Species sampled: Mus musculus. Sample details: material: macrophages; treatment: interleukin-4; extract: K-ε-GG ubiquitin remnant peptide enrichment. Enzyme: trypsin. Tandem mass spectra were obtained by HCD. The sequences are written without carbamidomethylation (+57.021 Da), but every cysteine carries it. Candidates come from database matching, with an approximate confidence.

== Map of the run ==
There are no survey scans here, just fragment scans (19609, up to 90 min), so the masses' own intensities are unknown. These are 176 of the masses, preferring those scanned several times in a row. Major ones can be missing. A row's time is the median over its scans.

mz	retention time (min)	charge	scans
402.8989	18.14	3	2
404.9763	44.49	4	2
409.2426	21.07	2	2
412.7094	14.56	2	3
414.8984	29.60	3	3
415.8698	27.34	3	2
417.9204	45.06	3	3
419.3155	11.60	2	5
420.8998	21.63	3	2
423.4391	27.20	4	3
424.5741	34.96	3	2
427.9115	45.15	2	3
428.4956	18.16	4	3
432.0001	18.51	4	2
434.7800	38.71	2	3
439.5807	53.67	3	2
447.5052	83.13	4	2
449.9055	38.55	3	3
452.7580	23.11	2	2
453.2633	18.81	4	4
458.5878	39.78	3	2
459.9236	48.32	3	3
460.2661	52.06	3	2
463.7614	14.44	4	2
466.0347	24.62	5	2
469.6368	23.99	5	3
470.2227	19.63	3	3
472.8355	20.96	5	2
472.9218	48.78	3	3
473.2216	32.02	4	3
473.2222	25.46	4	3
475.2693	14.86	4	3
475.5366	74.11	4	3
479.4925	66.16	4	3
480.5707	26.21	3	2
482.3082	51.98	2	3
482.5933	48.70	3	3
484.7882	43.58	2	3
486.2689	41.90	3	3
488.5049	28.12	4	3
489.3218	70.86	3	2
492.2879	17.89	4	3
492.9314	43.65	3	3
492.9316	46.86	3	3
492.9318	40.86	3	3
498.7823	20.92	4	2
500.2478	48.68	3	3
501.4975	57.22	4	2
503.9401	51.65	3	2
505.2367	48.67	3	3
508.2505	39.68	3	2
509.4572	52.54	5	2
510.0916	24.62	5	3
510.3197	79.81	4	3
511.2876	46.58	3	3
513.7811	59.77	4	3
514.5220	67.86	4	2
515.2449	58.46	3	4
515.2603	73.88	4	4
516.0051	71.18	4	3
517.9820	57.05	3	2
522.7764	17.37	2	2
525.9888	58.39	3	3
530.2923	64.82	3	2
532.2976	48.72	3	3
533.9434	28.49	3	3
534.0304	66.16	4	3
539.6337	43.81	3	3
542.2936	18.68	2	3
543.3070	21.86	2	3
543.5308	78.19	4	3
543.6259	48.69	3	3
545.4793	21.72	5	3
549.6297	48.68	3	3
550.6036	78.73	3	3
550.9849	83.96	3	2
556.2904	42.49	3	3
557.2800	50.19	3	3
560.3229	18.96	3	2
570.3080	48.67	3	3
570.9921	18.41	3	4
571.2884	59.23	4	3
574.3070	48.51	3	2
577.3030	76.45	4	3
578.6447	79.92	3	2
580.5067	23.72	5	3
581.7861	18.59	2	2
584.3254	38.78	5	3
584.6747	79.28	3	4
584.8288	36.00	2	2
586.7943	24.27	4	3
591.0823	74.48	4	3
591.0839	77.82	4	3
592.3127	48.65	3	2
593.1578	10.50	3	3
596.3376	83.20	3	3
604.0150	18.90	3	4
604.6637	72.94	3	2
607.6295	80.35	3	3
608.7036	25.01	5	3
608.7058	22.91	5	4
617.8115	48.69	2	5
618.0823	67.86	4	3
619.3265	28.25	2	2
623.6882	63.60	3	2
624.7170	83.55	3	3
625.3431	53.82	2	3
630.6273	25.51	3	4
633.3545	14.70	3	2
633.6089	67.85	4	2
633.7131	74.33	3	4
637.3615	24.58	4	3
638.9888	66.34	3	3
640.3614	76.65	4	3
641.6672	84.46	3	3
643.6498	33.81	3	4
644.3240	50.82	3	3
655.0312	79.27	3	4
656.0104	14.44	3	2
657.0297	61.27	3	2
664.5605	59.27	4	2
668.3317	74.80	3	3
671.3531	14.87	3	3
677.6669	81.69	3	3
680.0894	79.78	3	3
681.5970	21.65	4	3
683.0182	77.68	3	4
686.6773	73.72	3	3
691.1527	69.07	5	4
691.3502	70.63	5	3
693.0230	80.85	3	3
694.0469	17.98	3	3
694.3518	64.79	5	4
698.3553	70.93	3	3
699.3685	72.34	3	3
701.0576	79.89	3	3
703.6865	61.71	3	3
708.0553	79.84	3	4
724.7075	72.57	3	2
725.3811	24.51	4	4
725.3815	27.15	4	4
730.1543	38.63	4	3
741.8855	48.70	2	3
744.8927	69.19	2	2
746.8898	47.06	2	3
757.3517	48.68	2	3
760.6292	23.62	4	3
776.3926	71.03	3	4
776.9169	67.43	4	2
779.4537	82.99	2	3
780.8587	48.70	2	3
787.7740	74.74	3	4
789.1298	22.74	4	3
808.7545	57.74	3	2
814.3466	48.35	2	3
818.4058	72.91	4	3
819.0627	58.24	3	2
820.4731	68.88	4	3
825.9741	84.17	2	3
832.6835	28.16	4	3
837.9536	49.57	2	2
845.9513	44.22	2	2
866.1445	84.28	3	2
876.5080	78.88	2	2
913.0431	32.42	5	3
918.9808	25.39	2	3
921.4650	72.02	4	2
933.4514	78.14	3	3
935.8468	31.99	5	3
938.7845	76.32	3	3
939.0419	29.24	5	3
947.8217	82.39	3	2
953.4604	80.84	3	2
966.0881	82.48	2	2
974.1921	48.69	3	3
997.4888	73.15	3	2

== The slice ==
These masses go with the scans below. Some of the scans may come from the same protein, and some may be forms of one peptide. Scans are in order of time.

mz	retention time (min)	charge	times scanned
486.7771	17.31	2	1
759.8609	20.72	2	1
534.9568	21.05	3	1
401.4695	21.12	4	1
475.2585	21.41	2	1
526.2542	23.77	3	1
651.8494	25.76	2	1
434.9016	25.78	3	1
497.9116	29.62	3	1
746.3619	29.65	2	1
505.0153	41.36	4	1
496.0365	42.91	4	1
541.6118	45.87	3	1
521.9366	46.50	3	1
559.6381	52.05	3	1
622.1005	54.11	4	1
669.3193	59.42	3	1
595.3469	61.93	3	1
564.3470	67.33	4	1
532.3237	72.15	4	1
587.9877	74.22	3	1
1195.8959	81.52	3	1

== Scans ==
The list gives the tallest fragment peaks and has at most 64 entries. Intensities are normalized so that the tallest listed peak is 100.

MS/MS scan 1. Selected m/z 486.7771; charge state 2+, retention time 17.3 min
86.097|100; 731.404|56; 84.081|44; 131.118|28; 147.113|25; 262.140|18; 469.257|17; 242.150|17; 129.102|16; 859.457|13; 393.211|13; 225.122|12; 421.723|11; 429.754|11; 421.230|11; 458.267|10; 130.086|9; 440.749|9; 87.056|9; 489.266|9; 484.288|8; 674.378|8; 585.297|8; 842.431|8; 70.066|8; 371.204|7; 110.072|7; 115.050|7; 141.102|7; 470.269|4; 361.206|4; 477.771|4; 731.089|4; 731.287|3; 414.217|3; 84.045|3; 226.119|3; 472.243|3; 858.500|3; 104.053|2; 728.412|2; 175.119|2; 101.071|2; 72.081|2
Plausible peptides:
#1 LQK[GG]QVDK 0.99
Protein: Next to BRCA1 gene 1 protein (Nbr1, P97432)
Ion assignments: 86.097 (imm(L/I)), 731.404 (y5), 84.081 (imm(K-NH3)), 147.113 (y1), 262.140 (y2), 242.150 (b2), 129.102 (y1-H2O), 859.457 (y6), 225.122 (b2-NH3), 421.723 (y6-NH3²⁺), 421.230 (y6-H2O²⁺), 130.086 (y1-NH3), 489.266 (y4), 484.288 (b3), 585.297 (internal-K[GG]QVD), 842.431 (y6-NH3), 371.204 (internal-QK[GG]), 470.269 (internal-K[GG]QV), 361.206 (y3), 477.771 (parent-H2O²⁺), 84.045 (imm(Q-NH3)), 472.243 (y4-NH3), 101.071 (imm(Q)), 72.081 (imm(V))

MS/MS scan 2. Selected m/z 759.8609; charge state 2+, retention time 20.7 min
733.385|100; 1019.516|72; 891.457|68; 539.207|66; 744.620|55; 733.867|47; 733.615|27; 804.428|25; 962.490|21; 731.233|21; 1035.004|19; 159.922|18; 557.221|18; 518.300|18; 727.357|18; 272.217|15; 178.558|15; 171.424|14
Plausible peptides:
#1 [Gln->pyro-Glu]-QTEGTGASASQK[GG]TR 0.90
Protein: Next to BRCA1 gene 1 protein (Nbr1, P97432)
Ion assignments: 733.385 (y5), 1019.516 (y9), 891.457 (y7), 539.207 (b6-H2O), 804.428 (y6), 962.490 (y8), 557.221 (b6), 518.300 (y3)

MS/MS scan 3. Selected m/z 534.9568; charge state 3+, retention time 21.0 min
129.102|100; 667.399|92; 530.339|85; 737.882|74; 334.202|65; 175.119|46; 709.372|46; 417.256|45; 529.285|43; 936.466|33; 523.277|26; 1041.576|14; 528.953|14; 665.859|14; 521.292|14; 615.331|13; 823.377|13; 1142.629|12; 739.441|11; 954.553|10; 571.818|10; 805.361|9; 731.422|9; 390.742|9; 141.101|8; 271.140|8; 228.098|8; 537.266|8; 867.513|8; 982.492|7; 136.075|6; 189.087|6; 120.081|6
Plausible peptides:
#1 KGSTSTSSSLHLK[GG]R 0.99
Protein: Telomerase protein component 1 (Tep1, P97499)
Ion assignments: 667.399 (y4), 530.339 (y3), 737.882 (y13²⁺), 334.202 (y4²⁺), 175.119 (y1), 709.372 (y12²⁺), 417.256 (y2), 529.285 (parent-NH3³⁺), 936.466 (b10), 1041.576 (y8), 528.953 (parent-H2O³⁺), 665.859 (y11²⁺), 521.292 (y8²⁺), 615.331 (y10²⁺), 823.377 (b9), 1142.629 (y9), 954.553 (y7), 571.818 (y9²⁺), 805.361 (b9-H2O), 390.742 (y5²⁺), 537.266 (b11²⁺), 867.513 (y6), 189.087 (internal-ST)

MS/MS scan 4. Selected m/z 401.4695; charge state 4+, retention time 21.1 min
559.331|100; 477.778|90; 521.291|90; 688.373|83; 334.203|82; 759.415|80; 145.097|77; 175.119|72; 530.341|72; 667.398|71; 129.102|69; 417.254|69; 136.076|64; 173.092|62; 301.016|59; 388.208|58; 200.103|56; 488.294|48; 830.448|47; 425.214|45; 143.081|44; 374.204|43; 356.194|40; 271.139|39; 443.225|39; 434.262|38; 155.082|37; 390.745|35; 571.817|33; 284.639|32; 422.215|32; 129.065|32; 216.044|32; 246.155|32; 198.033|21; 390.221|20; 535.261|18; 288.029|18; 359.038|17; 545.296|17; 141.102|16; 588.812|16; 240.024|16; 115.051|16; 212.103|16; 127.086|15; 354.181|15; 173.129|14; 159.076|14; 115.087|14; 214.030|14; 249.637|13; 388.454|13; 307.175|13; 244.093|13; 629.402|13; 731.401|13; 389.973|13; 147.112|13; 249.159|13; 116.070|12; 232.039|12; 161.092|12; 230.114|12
The same neutral mass as scan 3, in a different charge state and at about the same time. The peaks in common include that scan's y1, y2, y3, y4, y4²⁺, y5²⁺, y8²⁺ and y9²⁺.
Plausible peptides:
#1 KGSTSTSSSLHLK[GG]R 0.99
Protein: Telomerase protein component 1 (Tep1, P97499)
Ion assignments: 477.778 (y7²⁺), 521.291 (y8²⁺), 334.203 (y4²⁺), 175.119 (y1), 530.341 (y3), 667.398 (y4), 417.254 (y2), 425.214 (internal-SSLH), 374.204 (b4), 356.194 (b4-H2O), 443.225 (b5-H2O), 434.262 (y6²⁺), 390.745 (y5²⁺), 571.817 (y9²⁺)

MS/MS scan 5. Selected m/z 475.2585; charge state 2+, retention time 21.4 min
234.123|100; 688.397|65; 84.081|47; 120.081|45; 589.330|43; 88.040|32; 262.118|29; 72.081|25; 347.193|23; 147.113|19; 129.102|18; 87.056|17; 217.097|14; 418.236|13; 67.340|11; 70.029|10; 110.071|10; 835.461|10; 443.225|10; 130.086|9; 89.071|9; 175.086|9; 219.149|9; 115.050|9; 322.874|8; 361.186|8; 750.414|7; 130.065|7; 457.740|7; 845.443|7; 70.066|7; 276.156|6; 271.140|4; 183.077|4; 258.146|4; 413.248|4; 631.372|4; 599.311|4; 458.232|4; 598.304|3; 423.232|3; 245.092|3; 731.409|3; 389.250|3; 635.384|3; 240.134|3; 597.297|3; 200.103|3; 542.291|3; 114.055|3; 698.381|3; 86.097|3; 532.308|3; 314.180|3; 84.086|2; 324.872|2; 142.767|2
Plausible peptides:
#1 NFVK[GG]AEK 0.99
Protein: Next to BRCA1 gene 1 protein (Nbr1, P97432)
Ion assignments: 234.123 (a2), 688.397 (y5), 84.081 (imm(K-NH3)), 120.081 (imm(F)), 589.330 (y4), 262.118 (b2), 72.081 (imm(V)), 347.193 (y3), 147.113 (y1), 129.102 (y1-H2O), 87.056 (a1), 418.236 (y6²⁺), 835.461 (y6), 443.225 (internal-K[GG]AE), 130.086 (y1-NH3), 361.186 (b3), 276.156 (y2), 258.146 (y2-H2O), 413.248 (internal-VK[GG]A), 245.092 (b2-NH3), 542.291 (internal-VK[GG]AE), 314.180 (internal-K[GG]A)

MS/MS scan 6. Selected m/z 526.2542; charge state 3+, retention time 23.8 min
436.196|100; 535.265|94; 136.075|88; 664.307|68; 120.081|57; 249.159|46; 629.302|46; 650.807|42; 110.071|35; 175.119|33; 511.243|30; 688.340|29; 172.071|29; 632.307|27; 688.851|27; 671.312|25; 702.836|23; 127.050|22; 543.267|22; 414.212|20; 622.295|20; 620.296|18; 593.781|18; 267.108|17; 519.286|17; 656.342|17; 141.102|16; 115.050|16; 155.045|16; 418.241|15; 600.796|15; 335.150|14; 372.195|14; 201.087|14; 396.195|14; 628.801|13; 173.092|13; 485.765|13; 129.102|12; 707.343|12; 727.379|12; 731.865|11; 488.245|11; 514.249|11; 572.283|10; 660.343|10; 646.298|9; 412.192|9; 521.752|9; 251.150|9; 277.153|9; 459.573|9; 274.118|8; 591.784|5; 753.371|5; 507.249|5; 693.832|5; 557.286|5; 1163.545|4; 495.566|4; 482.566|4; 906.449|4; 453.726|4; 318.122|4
Plausible peptides:
#1 YLHEQK[GG]EVTCR 0.99
Protein: Telomerase protein component 1 (Tep1, P97499)
Ion assignments: 436.196 (y3), 535.265 (y4), 136.075 (imm(Y)), 664.307 (y5), 249.159 (a2), 650.807 (y9²⁺), 110.071 (imm(H)), 175.119 (y1), 671.312 (b5), 414.212 (b3), 267.108 (internal-HE), 335.150 (y2), 707.343 (y10²⁺), 646.298 (y5-H2O), 521.752 (b7²⁺), 251.150 (internal-LH), 277.153 (b2), 1163.545 (y8), 906.449 (y6), 453.726 (y6²⁺), 318.122 (y2-NH3)

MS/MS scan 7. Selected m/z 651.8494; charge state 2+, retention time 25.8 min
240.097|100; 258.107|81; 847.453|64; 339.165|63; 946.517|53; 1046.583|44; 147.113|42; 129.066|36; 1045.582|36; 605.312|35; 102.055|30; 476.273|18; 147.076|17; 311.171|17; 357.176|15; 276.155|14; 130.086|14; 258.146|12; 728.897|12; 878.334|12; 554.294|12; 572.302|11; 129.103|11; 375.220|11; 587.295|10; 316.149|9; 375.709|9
Plausible peptides:
#1 EQVVK[GG]ETVEK 0.99
Protein: Next to BRCA1 gene 1 protein (Nbr1, P97432)
Ion assignments: 240.097 (b2-H2O), 258.107 (b2), 847.453 (y6), 339.165 (b3-H2O), 946.517 (y7), 1046.583 (y8+i), 147.113 (y1), 1045.582 (y8), 605.312 (y5), 102.055 (a1), 476.273 (y4), 357.176 (b3), 276.155 (y2), 130.086 (y1-NH3), 258.146 (y2-H2O), 572.302 (internal-VK[GG]ET), 129.103 (y1-H2O), 375.220 (y3), 587.295 (y5-H2O)

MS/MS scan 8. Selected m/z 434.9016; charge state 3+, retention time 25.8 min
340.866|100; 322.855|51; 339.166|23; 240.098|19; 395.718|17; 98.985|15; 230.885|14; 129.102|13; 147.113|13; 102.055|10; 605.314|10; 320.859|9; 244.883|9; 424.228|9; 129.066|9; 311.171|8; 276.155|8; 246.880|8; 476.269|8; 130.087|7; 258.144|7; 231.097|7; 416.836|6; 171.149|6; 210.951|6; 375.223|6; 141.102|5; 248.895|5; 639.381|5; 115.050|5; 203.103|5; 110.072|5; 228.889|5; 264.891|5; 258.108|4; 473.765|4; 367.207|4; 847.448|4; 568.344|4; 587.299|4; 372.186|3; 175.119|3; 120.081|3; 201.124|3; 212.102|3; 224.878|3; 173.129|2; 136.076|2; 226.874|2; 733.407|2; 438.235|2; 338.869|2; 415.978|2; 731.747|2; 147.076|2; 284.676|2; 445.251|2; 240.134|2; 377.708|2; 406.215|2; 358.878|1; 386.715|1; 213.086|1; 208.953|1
Same neutral mass as scan 7, at another charge and at about the same time. The peaks in common include that scan's b2, y1, y2, y3, y4, y5 and y6.
Plausible peptides:
#1 EQVVK[GG]ETVEK 0.99
Protein: Next to BRCA1 gene 1 protein (Nbr1, P97432)
Ion assignments: 339.166 (b3-H2O), 240.098 (b2-H2O), 129.102 (y1-H2O), 147.113 (y1), 102.055 (a1), 605.314 (y5), 424.228 (y6²⁺), 276.155 (y2), 476.269 (y4), 130.087 (y1-NH3), 258.144 (y2-H2O), 375.223 (y3), 258.108 (b2), 473.765 (y7²⁺), 847.448 (y6), 587.299 (y5-H2O), 438.235 (b4-H2O)

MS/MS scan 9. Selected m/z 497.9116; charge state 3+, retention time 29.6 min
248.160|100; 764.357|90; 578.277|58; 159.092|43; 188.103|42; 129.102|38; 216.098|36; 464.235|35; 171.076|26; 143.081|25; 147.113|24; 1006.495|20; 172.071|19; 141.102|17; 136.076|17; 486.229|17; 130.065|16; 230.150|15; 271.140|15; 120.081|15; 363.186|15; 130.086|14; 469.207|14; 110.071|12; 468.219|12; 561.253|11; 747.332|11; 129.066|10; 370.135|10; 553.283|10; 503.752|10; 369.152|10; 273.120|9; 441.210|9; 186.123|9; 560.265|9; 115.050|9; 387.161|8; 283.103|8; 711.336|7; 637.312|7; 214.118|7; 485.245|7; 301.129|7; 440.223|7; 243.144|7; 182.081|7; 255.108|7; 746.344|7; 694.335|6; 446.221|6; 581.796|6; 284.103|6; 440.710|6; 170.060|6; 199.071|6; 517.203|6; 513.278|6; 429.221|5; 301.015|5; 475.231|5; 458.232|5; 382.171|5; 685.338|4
Plausible peptides:
#1 NTGNVK[GG]WNTDTK 0.99
Protein: Next to BRCA1 gene 1 protein (Nbr1, P97432)
Ion assignments: 248.160 (y2), 764.357 (y6), 578.277 (y5), 159.092 (imm(W)), 188.103 (a2), 129.102 (y1-H2O), 216.098 (b2), 464.235 (y4), 147.113 (y1), 1006.495 (y7), 172.071 (internal-GN), 486.229 (b5), 230.150 (y2-H2O), 271.140 (internal-GNV), 363.186 (y3), 130.086 (y1-NH3), 469.207 (b5-NH3), 468.219 (b5-H2O), 561.253 (y5-NH3), 747.332 (y6-NH3), 370.135 (b4-NH3), 553.283 (y8²⁺), 503.752 (y7²⁺), 369.152 (b4-H2O), 273.120 (b3), 186.123 (internal-NV-CO), 560.265 (y5-H2O), 387.161 (b4), 711.336 (b6-NH3), 214.118 (internal-NV), 301.129 (internal-WN), 255.108 (b3-H2O), 746.344 (y6-H2O), 446.221 (y4-H2O), 199.071 (b2-NH3), 517.203 (internal-WNTD), 513.278 (internal-GNVK[GG]), 429.221 (internal-K[GG]W), 458.232 (a5)

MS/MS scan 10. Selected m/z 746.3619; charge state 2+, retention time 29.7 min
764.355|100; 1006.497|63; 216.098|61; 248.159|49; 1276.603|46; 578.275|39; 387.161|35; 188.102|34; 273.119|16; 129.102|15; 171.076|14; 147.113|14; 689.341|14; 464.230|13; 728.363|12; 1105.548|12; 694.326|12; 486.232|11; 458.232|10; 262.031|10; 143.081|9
The same neutral mass as scan 9, in a different charge state and at about the same time. Shared peaks include that scan's b4, b5, y1, y2, y4, y5, y6 and y7.
Plausible peptides:
#1 NTGNVK[GG]WNTDTK 0.99
Protein: Next to BRCA1 gene 1 protein (Nbr1, P97432)
Ion assignments: 764.355 (y6), 1006.497 (y7), 216.098 (b2), 248.159 (y2), 1276.603 (y10), 578.275 (y5), 387.161 (b4), 188.102 (a2), 273.119 (b3), 129.102 (y1-H2O), 147.113 (y1), 689.341 (y11²⁺), 464.230 (y4), 728.363 (b6), 1105.548 (y8), 486.232 (b5), 458.232 (a5)

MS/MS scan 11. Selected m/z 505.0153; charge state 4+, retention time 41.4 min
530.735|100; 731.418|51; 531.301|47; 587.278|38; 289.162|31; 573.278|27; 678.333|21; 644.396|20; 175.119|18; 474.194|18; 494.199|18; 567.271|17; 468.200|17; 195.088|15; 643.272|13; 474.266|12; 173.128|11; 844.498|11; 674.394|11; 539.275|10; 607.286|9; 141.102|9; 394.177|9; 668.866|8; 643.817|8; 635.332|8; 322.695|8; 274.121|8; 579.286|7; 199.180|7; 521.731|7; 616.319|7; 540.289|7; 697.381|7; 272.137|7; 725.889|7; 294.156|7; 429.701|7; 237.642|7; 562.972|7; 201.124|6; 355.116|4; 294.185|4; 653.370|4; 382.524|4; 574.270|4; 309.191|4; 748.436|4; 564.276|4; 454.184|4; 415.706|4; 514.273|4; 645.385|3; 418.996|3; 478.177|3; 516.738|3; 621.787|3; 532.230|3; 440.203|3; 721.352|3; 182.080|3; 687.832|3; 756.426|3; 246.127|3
Plausible peptides:
#1 LCGHVPGHSDILSLK[GG]NR 0.99
Protein: Telomerase protein component 1 (Tep1, P97499)
Ion assignments: 530.735 (b10²⁺), 731.418 (y5), 531.301 (y3), 587.278 (b11²⁺), 289.162 (y2), 678.333 (b13-H2O²⁺), 175.119 (y1), 494.199 (internal-PGHSD), 567.271 (b5), 468.200 (b4), 195.088 (internal-GH), 173.128 (internal-LS-CO), 844.498 (y6), 539.275 (a5), 607.286 (internal-PGHSDI), 643.817 (b12²⁺), 635.332 (y16³⁺), 322.695 (y4²⁺), 274.121 (b2), 521.731 (b10-H2O²⁺), 272.137 (y2-NH3), 725.889 (y12²⁺), 294.156 (internal-GHV), 429.701 (b8²⁺), 562.972 (y14³⁺), 201.124 (internal-LS), 355.116 (internal-CGH), 454.184 (internal-CGHV), 514.273 (y3-NH3), 721.352 (b7), 246.127 (a2)

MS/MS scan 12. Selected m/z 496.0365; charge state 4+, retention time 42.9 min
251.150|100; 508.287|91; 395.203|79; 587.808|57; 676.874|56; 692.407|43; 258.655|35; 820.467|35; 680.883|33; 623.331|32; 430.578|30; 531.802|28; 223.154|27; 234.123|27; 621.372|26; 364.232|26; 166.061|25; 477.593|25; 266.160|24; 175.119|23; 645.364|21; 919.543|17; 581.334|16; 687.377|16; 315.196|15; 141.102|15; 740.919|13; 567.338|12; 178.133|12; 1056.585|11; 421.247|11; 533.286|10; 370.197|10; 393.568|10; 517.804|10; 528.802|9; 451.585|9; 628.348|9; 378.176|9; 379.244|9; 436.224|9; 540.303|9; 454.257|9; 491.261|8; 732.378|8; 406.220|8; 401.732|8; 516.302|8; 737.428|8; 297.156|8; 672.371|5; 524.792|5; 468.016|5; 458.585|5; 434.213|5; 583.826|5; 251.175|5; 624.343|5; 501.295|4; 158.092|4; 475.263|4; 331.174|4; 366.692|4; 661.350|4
Plausible peptides:
#1 LHIHKPAQHVQALLGYR 0.99
Protein: Telomerase protein component 1 (Tep1, P97499)
Ion assignments: 251.150 (b2), 508.287 (y4), 395.203 (y3), 676.874 (y12²⁺), 692.407 (y6), 820.467 (y7), 680.883 (b12²⁺), 430.578 (b11³⁺), 531.802 (b9²⁺), 223.154 (a2), 621.372 (y5), 364.232 (b3), 266.160 (internal-HK), 175.119 (y1), 645.364 (b11²⁺), 919.543 (y8), 581.334 (b10²⁺), 315.196 (b5²⁺), 740.919 (y13²⁺), 1056.585 (y9), 533.286 (internal-PAQHV), 528.802 (y9²⁺), 451.585 (y12³⁺), 628.348 (y11²⁺), 378.176 (y3-NH3), 379.244 (internal-IHK), 454.257 (b12³⁺), 491.261 (y4-NH3), 516.302 (internal-HIHK), 737.428 (b13²⁺), 297.156 (internal-PAQ), 672.371 (b12-NH3²⁺), 434.213 (internal-PAQH), 501.295 (b4), 158.092 (y1-NH3)

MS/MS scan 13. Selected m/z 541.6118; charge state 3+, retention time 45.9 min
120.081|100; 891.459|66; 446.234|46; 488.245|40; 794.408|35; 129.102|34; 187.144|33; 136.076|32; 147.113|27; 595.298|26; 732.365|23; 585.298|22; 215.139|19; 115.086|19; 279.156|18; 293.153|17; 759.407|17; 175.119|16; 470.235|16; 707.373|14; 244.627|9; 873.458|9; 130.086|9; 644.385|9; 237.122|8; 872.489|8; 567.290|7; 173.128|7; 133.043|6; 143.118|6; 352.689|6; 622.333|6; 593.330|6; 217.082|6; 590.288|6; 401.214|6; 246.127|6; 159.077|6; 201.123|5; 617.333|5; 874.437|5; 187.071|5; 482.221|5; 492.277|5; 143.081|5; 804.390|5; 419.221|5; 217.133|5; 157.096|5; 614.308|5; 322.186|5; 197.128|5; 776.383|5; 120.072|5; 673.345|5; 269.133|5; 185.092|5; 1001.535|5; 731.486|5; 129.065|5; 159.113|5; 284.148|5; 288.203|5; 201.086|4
Plausible peptides:
#1 SK[GG]ASPFPSNTTLMK 0.99
Protein: Telomerase protein component 1 (Tep1, P97499)
Ion assignments: 120.081 (imm(F)), 891.459 (y8), 446.234 (y8²⁺), 488.245 (b4), 794.408 (y7), 129.102 (y1-H2O), 187.144 (internal-TL-CO), 147.113 (y1), 732.365 (b6), 585.298 (b5), 215.139 (internal-TL), 293.153 (b5²⁺), 470.235 (b4-H2O), 707.373 (y6), 244.627 (b4²⁺), 130.086 (y1-NH3), 567.290 (b5-H2O), 593.330 (y5), 401.214 (b3), 159.077 (internal-AS), 874.437 (y8-NH3), 157.096 (internal-SP-CO), 197.128 (internal-TL-H2O), 673.345 (b12²⁺), 185.092 (internal-SP), 284.148 (b5-H2O²⁺)

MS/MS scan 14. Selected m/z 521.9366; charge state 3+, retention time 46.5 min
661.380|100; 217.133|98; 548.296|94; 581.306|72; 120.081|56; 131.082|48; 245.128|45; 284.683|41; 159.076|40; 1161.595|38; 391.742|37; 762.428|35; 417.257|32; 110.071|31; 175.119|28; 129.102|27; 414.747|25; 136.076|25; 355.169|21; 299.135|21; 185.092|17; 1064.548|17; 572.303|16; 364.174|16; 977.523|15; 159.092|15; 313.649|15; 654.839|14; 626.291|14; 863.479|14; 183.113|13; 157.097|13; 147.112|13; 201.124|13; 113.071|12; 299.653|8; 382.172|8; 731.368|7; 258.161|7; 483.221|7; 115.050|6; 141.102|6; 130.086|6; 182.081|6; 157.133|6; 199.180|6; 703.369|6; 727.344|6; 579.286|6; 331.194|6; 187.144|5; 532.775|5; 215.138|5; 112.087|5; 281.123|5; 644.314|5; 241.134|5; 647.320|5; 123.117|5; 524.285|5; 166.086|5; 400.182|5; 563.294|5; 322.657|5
Plausible peptides:
#1 ASPFPSNTTLMK[GG]R 0.99
Protein: Telomerase protein component 1 (Tep1, P97499)
Ion assignments: 661.380 (y4), 217.133 (internal-PF-CO), 548.296 (y3), 581.306 (y9²⁺), 120.081 (imm(F)), 131.082 (a2), 245.128 (internal-PF), 159.076 (b2), 1161.595 (y9), 762.428 (y5), 417.257 (y2), 175.119 (y1), 299.135 (internal-PSN), 185.092 (internal-SP), 1064.548 (y8), 572.303 (y9-H2O²⁺), 977.523 (y7), 654.839 (y10²⁺), 863.479 (y6), 157.097 (internal-SP-CO), 703.369 (y11²⁺), 331.194 (y4²⁺), 187.144 (internal-TL-CO), 532.775 (y8²⁺), 215.138 (internal-TL), 112.087 (imm(R-NH3)), 281.123 (internal-PSN-H2O), 400.182 (internal-PSNT)

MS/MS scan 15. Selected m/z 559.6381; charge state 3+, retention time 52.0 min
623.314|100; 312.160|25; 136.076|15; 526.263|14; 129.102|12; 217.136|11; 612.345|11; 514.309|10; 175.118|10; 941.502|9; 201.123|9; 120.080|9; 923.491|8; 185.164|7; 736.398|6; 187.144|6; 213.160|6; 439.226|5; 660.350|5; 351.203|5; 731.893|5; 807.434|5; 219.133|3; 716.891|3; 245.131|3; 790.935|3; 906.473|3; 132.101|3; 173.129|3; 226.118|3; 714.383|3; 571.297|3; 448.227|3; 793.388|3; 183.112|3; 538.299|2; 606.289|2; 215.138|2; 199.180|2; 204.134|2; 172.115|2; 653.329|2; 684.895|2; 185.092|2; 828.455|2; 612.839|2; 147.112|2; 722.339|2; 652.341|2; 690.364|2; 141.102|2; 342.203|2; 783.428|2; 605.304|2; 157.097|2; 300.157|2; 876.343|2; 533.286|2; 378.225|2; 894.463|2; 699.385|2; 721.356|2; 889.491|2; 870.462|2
Plausible peptides:
#1 QK[GG]LGELSALPSTYR 0.99
Protein: Telomerase protein component 1 (Tep1, P97499)
Ion assignments: 623.314 (y5), 312.160 (y5²⁺), 136.076 (imm(Y)), 526.263 (y4), 175.118 (y1), 941.502 (b8), 201.123 (internal-LS), 923.491 (b8-H2O), 736.398 (y6), 439.226 (y3), 807.434 (y7), 173.129 (internal-LS-CO), 183.112 (internal-LS-H2O), 606.289 (y5-NH3), 653.329 (b5-NH3), 185.092 (internal-PS), 652.341 (b5-H2O), 783.428 (b6), 605.304 (y5-H2O), 157.097 (internal-PS-CO), 894.463 (y8), 870.462 (b7)

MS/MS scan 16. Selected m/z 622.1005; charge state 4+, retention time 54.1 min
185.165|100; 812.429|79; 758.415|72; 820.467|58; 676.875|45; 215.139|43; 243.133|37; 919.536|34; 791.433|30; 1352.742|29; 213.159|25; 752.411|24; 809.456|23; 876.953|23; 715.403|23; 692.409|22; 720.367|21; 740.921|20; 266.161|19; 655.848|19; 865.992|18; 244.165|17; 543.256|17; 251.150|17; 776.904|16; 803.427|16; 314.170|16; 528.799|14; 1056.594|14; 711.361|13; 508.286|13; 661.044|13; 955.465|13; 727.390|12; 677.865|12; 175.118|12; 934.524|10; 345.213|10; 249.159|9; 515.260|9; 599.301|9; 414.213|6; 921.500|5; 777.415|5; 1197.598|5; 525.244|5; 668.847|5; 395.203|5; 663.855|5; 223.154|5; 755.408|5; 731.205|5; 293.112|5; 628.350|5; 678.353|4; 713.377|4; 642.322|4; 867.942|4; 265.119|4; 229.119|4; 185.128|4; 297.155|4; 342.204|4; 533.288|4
Against scan 12, the neutral mass is about 504.26 Da heavier. The peaks in common include scan 12's y6, y7, y8, y9, y9²⁺, y11²⁺, y12²⁺ and y13²⁺. Moved by the same mass: that scan's b2 to 755.408 (b6 here).
Plausible peptides:
#1 LVEYLHIHKPAQHVQALLGYR 0.99
Protein: Telomerase protein component 1 (Tep1, P97499)
Ion assignments: 185.165 (a2), 758.415 (y19³⁺), 820.467 (y7), 676.875 (y12²⁺), 919.536 (y8), 791.433 (y20³⁺), 1352.742 (y12), 213.159 (b2), 809.456 (y14²⁺), 715.403 (b12²⁺), 692.409 (y6), 740.921 (y13²⁺), 266.161 (internal-HK), 865.992 (y15²⁺), 543.256 (internal-EYLH), 251.150 (internal-LH), 528.799 (y9²⁺), 1056.594 (y9), 508.286 (y4), 661.044 (y17³⁺), 175.118 (y1), 934.524 (y16²⁺), 414.213 (internal-YLH), 395.203 (y3), 223.154 (internal-LH-CO), 755.408 (b6), 293.112 (internal-EY), 628.350 (y11²⁺), 265.119 (internal-EY-CO), 229.119 (internal-VE), 185.128 (internal-AL), 297.155 (internal-PAQ), 342.204 (b3)

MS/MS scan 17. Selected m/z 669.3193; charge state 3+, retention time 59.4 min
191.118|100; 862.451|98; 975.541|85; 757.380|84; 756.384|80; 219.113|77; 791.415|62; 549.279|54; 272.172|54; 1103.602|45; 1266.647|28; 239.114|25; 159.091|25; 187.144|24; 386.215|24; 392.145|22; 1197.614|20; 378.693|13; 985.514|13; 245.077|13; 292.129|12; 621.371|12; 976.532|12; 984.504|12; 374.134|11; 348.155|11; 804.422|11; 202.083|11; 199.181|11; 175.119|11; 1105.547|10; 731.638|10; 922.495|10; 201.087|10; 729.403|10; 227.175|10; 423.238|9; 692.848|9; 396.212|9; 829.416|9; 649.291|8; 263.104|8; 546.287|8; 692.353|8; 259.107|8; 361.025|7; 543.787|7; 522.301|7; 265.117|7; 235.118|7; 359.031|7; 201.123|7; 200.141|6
Plausible peptides:
#1 FAEFDEYQLAK[GG]YNPR via the M+1 peak 0.99
Protein: Telomerase protein component 1 (Tep1, P97499)
Ion assignments: 191.118 (a2), 862.451 (y6), 975.541 (y7), 219.113 (b2), 791.415 (y5), 549.279 (y4), 272.172 (y2), 1103.602 (y8), 1266.647 (y9), 386.215 (y3), 392.145 (internal-EFD), 245.077 (internal-DE), 292.129 (internal-YQ), 374.134 (internal-EFD-H2O), 348.155 (b3), 175.119 (y1), 201.087 (internal-AE), 396.212 (y5²⁺), 263.104 (internal-FD), 543.787 (y8-NH3²⁺)

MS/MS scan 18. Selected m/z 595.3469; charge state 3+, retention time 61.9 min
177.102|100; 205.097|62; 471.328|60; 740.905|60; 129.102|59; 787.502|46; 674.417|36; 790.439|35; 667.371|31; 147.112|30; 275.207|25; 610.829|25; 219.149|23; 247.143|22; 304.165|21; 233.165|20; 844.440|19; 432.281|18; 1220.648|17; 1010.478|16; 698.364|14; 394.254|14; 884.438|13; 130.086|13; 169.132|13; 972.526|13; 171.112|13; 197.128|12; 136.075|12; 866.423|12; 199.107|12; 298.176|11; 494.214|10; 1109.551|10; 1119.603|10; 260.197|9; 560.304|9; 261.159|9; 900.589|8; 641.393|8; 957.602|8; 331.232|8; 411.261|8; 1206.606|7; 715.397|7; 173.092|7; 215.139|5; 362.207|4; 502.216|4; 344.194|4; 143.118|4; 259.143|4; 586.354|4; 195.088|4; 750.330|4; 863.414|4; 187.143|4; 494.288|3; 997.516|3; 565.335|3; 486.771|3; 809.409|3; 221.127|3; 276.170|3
Plausible peptides:
#1 TPVLTADEGILK[GG]TAIK 0.90
Protein: Telomerase protein component 1 (Tep1, P97499)
Ion assignments: 129.102 (y1-H2O), 787.502 (y6), 674.417 (y5), 147.112 (y1), 432.281 (y4), 698.364 (b7), 394.254 (y6²⁺), 884.438 (b9), 130.086 (y1-NH3), 171.112 (a2), 866.423 (b9-H2O), 199.107 (b2), 298.176 (b3), 260.197 (y2), 900.589 (y7), 957.602 (y8), 331.232 (y3), 411.261 (b4), 997.516 (b10), 565.335 (b6-H2O), 809.409 (b8-H2O)
Apparently also in the isolation window: GFVFITFKEEDPVKK, 3+, precursor 595.32. Ions: 205.097 (b2), 275.207 (y2), 304.165 (b3), 471.328 (y4), 586.354 (y5), 715.397 (y6), 844.440 (y7), 1119.603 (y9), 1220.648 (y10)

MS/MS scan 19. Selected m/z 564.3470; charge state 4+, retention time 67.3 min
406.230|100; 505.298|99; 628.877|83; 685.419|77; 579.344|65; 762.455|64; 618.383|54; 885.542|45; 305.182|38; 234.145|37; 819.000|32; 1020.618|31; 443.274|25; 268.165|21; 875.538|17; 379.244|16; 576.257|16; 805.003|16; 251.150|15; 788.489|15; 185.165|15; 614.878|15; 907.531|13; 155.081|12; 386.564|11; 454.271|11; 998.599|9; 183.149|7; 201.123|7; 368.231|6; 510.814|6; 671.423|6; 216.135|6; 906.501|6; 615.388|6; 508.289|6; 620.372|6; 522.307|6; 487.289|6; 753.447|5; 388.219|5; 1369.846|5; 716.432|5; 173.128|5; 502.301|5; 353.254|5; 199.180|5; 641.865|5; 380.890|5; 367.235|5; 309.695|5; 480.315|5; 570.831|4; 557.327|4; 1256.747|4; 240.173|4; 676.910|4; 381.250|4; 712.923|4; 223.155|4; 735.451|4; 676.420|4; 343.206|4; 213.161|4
Plausible peptides:
#1 KIHLGSVTALHVLPGLLVTASK 0.99
Protein: Telomerase protein component 1 (Tep1, P97499)
Ion assignments: 406.230 (y4), 505.298 (y5), 628.877 (b12²⁺), 685.419 (b13²⁺), 579.344 (b11²⁺), 762.455 (b15²⁺), 618.383 (y6), 885.542 (y9), 305.182 (y3), 234.145 (y2), 819.000 (b16²⁺), 1020.618 (b10), 443.274 (y9²⁺), 268.165 (internal-LPG), 875.538 (b17²⁺), 379.244 (b3), 251.150 (internal-IH), 788.489 (y8), 185.165 (internal-VL-CO), 907.531 (b9), 155.081 (internal-PG), 386.564 (b11³⁺), 454.271 (b9²⁺), 201.123 (internal-VT), 368.231 (b7²⁺), 510.814 (b10²⁺), 216.135 (y2-H2O), 487.289 (y5-H2O), 753.447 (b15-H2O²⁺), 388.219 (y4-H2O), 173.128 (internal-VT-CO), 502.301 (b10-NH3²⁺), 367.235 (internal-VLPG), 309.695 (y6²⁺), 480.315 (internal-PGLLV), 570.831 (b11-NH3²⁺), 1256.747 (b12), 676.910 (b13-NH3²⁺), 381.250 (internal-LPGL), 223.155 (internal-IH-CO), 735.451 (b7), 676.420 (b13-H2O²⁺), 213.161 (internal-VL)

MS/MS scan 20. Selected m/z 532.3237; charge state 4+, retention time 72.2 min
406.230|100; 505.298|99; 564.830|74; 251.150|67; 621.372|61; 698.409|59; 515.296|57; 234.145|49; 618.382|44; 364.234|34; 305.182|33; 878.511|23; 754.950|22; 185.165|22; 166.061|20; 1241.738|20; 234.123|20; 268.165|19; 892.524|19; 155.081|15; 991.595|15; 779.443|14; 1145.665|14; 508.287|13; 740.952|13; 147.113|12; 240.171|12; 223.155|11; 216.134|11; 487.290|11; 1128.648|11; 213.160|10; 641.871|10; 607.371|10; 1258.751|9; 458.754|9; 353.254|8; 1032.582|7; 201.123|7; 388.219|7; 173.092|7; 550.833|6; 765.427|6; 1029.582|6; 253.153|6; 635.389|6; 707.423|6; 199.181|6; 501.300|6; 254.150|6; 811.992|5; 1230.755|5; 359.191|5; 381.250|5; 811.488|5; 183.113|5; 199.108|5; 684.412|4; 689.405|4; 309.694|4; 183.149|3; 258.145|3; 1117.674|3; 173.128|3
Against scan 19, the neutral mass is about 128.09 Da lighter. Recurring here: scan 19's y2, y3, y4, y5, y6 and y6²⁺. Shifted by that mass, divided by the ion's charge: that scan's b3 to 251.150 (b2 here), b9 to 779.443 (b8 here), b10 to 892.524 (b9 here), b11²⁺ to 515.296 (b10²⁺ here), b12 to 1128.648 (b11 here).
Plausible peptides:
#1 IHLGSVTALHVLPGLLVTASK 0.99
Protein: Telomerase protein component 1 (Tep1, P97499)
Ion assignments: 406.230 (y4), 505.298 (y5), 564.830 (b11²⁺), 251.150 (b2), 621.372 (b12²⁺), 698.409 (b14²⁺), 515.296 (b10²⁺), 234.145 (y2), 618.382 (y6), 364.234 (b3), 305.182 (y3), 754.950 (b15²⁺), 185.165 (internal-VL-CO), 1241.738 (b12), 268.165 (internal-LPG), 892.524 (b9), 155.081 (internal-PG), 779.443 (b8), 508.287 (b5), 147.113 (y1), 223.155 (a2), 216.134 (y2-H2O), 487.290 (y5-H2O), 1128.648 (b11), 213.160 (internal-VL), 201.123 (internal-VT), 388.219 (y4-H2O), 173.092 (internal-TA), 1029.582 (b10), 253.153 (y5²⁺), 811.992 (b16²⁺+i), 359.191 (internal-SVTA), 381.250 (internal-LPGL), 811.488 (b16²⁺), 183.113 (internal-VT-H2O), 689.405 (b14-H2O²⁺), 309.694 (y6²⁺), 258.145 (internal-LGS), 173.128 (internal-VT-CO)

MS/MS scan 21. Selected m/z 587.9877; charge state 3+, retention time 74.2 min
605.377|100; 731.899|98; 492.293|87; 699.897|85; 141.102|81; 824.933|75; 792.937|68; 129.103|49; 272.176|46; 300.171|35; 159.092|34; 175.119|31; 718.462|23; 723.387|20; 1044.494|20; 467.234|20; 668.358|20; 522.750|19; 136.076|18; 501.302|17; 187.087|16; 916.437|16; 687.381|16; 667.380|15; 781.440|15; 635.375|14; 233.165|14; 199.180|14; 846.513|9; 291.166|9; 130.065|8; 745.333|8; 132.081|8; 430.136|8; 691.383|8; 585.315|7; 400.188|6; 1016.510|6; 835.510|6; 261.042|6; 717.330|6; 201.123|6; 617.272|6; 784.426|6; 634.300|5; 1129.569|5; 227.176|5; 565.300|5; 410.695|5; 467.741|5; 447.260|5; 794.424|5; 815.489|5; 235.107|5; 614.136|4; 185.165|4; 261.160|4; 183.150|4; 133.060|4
Plausible peptides:
#1 LWERPSM[Oxidation]QLLGLFR 0.99
Protein: Telomerase protein component 1 (Tep1, P97499)
Ion assignments: 605.377 (y5), 731.899 (y12²⁺), 492.293 (y4), 699.897 (y12-CH4SO²⁺), 824.933 (y13²⁺), 792.937 (y13-CH4SO²⁺), 272.176 (a2), 300.171 (b2), 159.092 (imm(W)), 175.119 (y1), 718.462 (y6), 723.387 (y12-NH3²⁺), 1044.494 (b8), 522.750 (b8²⁺), 916.437 (b7), 667.380 (y11²⁺), 635.375 (y11-CH4SO²⁺), 233.165 (internal-LF-CO), 199.180 (internal-LL-CO), 846.513 (y7), 585.315 (b4), 227.176 (internal-LL), 794.424 (b13²⁺), 261.160 (internal-LF)

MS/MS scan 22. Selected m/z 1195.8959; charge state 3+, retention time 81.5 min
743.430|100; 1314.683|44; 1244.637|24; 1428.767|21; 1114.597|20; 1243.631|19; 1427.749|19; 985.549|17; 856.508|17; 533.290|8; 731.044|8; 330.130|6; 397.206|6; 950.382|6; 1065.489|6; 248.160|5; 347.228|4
Plausible peptides:
#1 ISSSK[GG]ADDFSCEQEEAFLLAEEEIPLGEVTK 0.90
Protein: Next to BRCA1 gene 1 protein (Nbr1, P97432)
Ion assignments: 743.430 (y7), 1314.683 (y12), 1244.637 (y11+i), 1114.597 (y10), 1243.631 (y11), 1427.749 (y13), 985.549 (y9), 856.508 (y8), 533.290 (y5), 330.130 (internal-EEA), 397.206 (internal-PLGE), 1065.489 (b9), 248.160 (y2), 347.228 (y3)

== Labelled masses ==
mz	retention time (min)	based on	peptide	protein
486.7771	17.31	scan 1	LQK[GG]QVDK	Nbr1
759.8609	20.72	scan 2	[Gln->pyro-Glu]-QTEGTGASASQK[GG]TR	Nbr1
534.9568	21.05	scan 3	KGSTSTSSSLHLK[GG]R	Tep1
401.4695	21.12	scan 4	KGSTSTSSSLHLK[GG]R	Tep1
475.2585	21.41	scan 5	NFVK[GG]AEK	Nbr1
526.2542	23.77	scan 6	YLHEQK[GG]EVTCR	Tep1
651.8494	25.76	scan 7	EQVVK[GG]ETVEK	Nbr1
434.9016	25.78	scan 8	EQVVK[GG]ETVEK	Nbr1
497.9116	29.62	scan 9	NTGNVK[GG]WNTDTK	Nbr1
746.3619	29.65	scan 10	NTGNVK[GG]WNTDTK	Nbr1
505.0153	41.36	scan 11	LCGHVPGHSDILSLK[GG]NR	Tep1
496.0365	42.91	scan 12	LHIHKPAQHVQALLGYR	Tep1
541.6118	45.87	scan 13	SK[GG]ASPFPSNTTLMK	Tep1
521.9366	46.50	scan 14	ASPFPSNTTLMK[GG]R	Tep1
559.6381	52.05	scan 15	QK[GG]LGELSALPSTYR	Tep1
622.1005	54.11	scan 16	LVEYLHIHKPAQHVQALLGYR	Tep1
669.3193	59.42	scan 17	FAEFDEYQLAK[GG]YNPR via the M+1 peak	Tep1
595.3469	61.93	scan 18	TPVLTADEGILK[GG]TAIK	Tep1
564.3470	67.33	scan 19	KIHLGSVTALHVLPGLLVTASK	Tep1
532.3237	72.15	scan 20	IHLGSVTALHVLPGLLVTASK	Tep1
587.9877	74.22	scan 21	LWERPSM[Oxidation]QLLGLFR	Tep1
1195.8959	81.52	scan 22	ISSSK[GG]ADDFSCEQEEAFLLAEEEIPLGEVTK	Nbr1

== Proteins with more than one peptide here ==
- Scans 1, 2, 5, 7, 8, 9, 10 and 22: 6 peptides of Next to BRCA1 gene 1 protein (Nbr1, P97432). These scans cover residues 164-173, 290-303, 401-412 and 496-540 of its 988 residues.
- Scans 3, 4, 6, 11, 12, 13, 14, 15, 16, 17, 18, 19, 20 and 21: 13 peptides of Telomerase protein component 1 (Tep1, P97499). These scans cover residues 4-20, 373-387, 450-470, 588-602, 740-755, 1072-1082, 1233-1246, 2358-2371, 2554-2575 and 2581-2594 of its 2629 residues.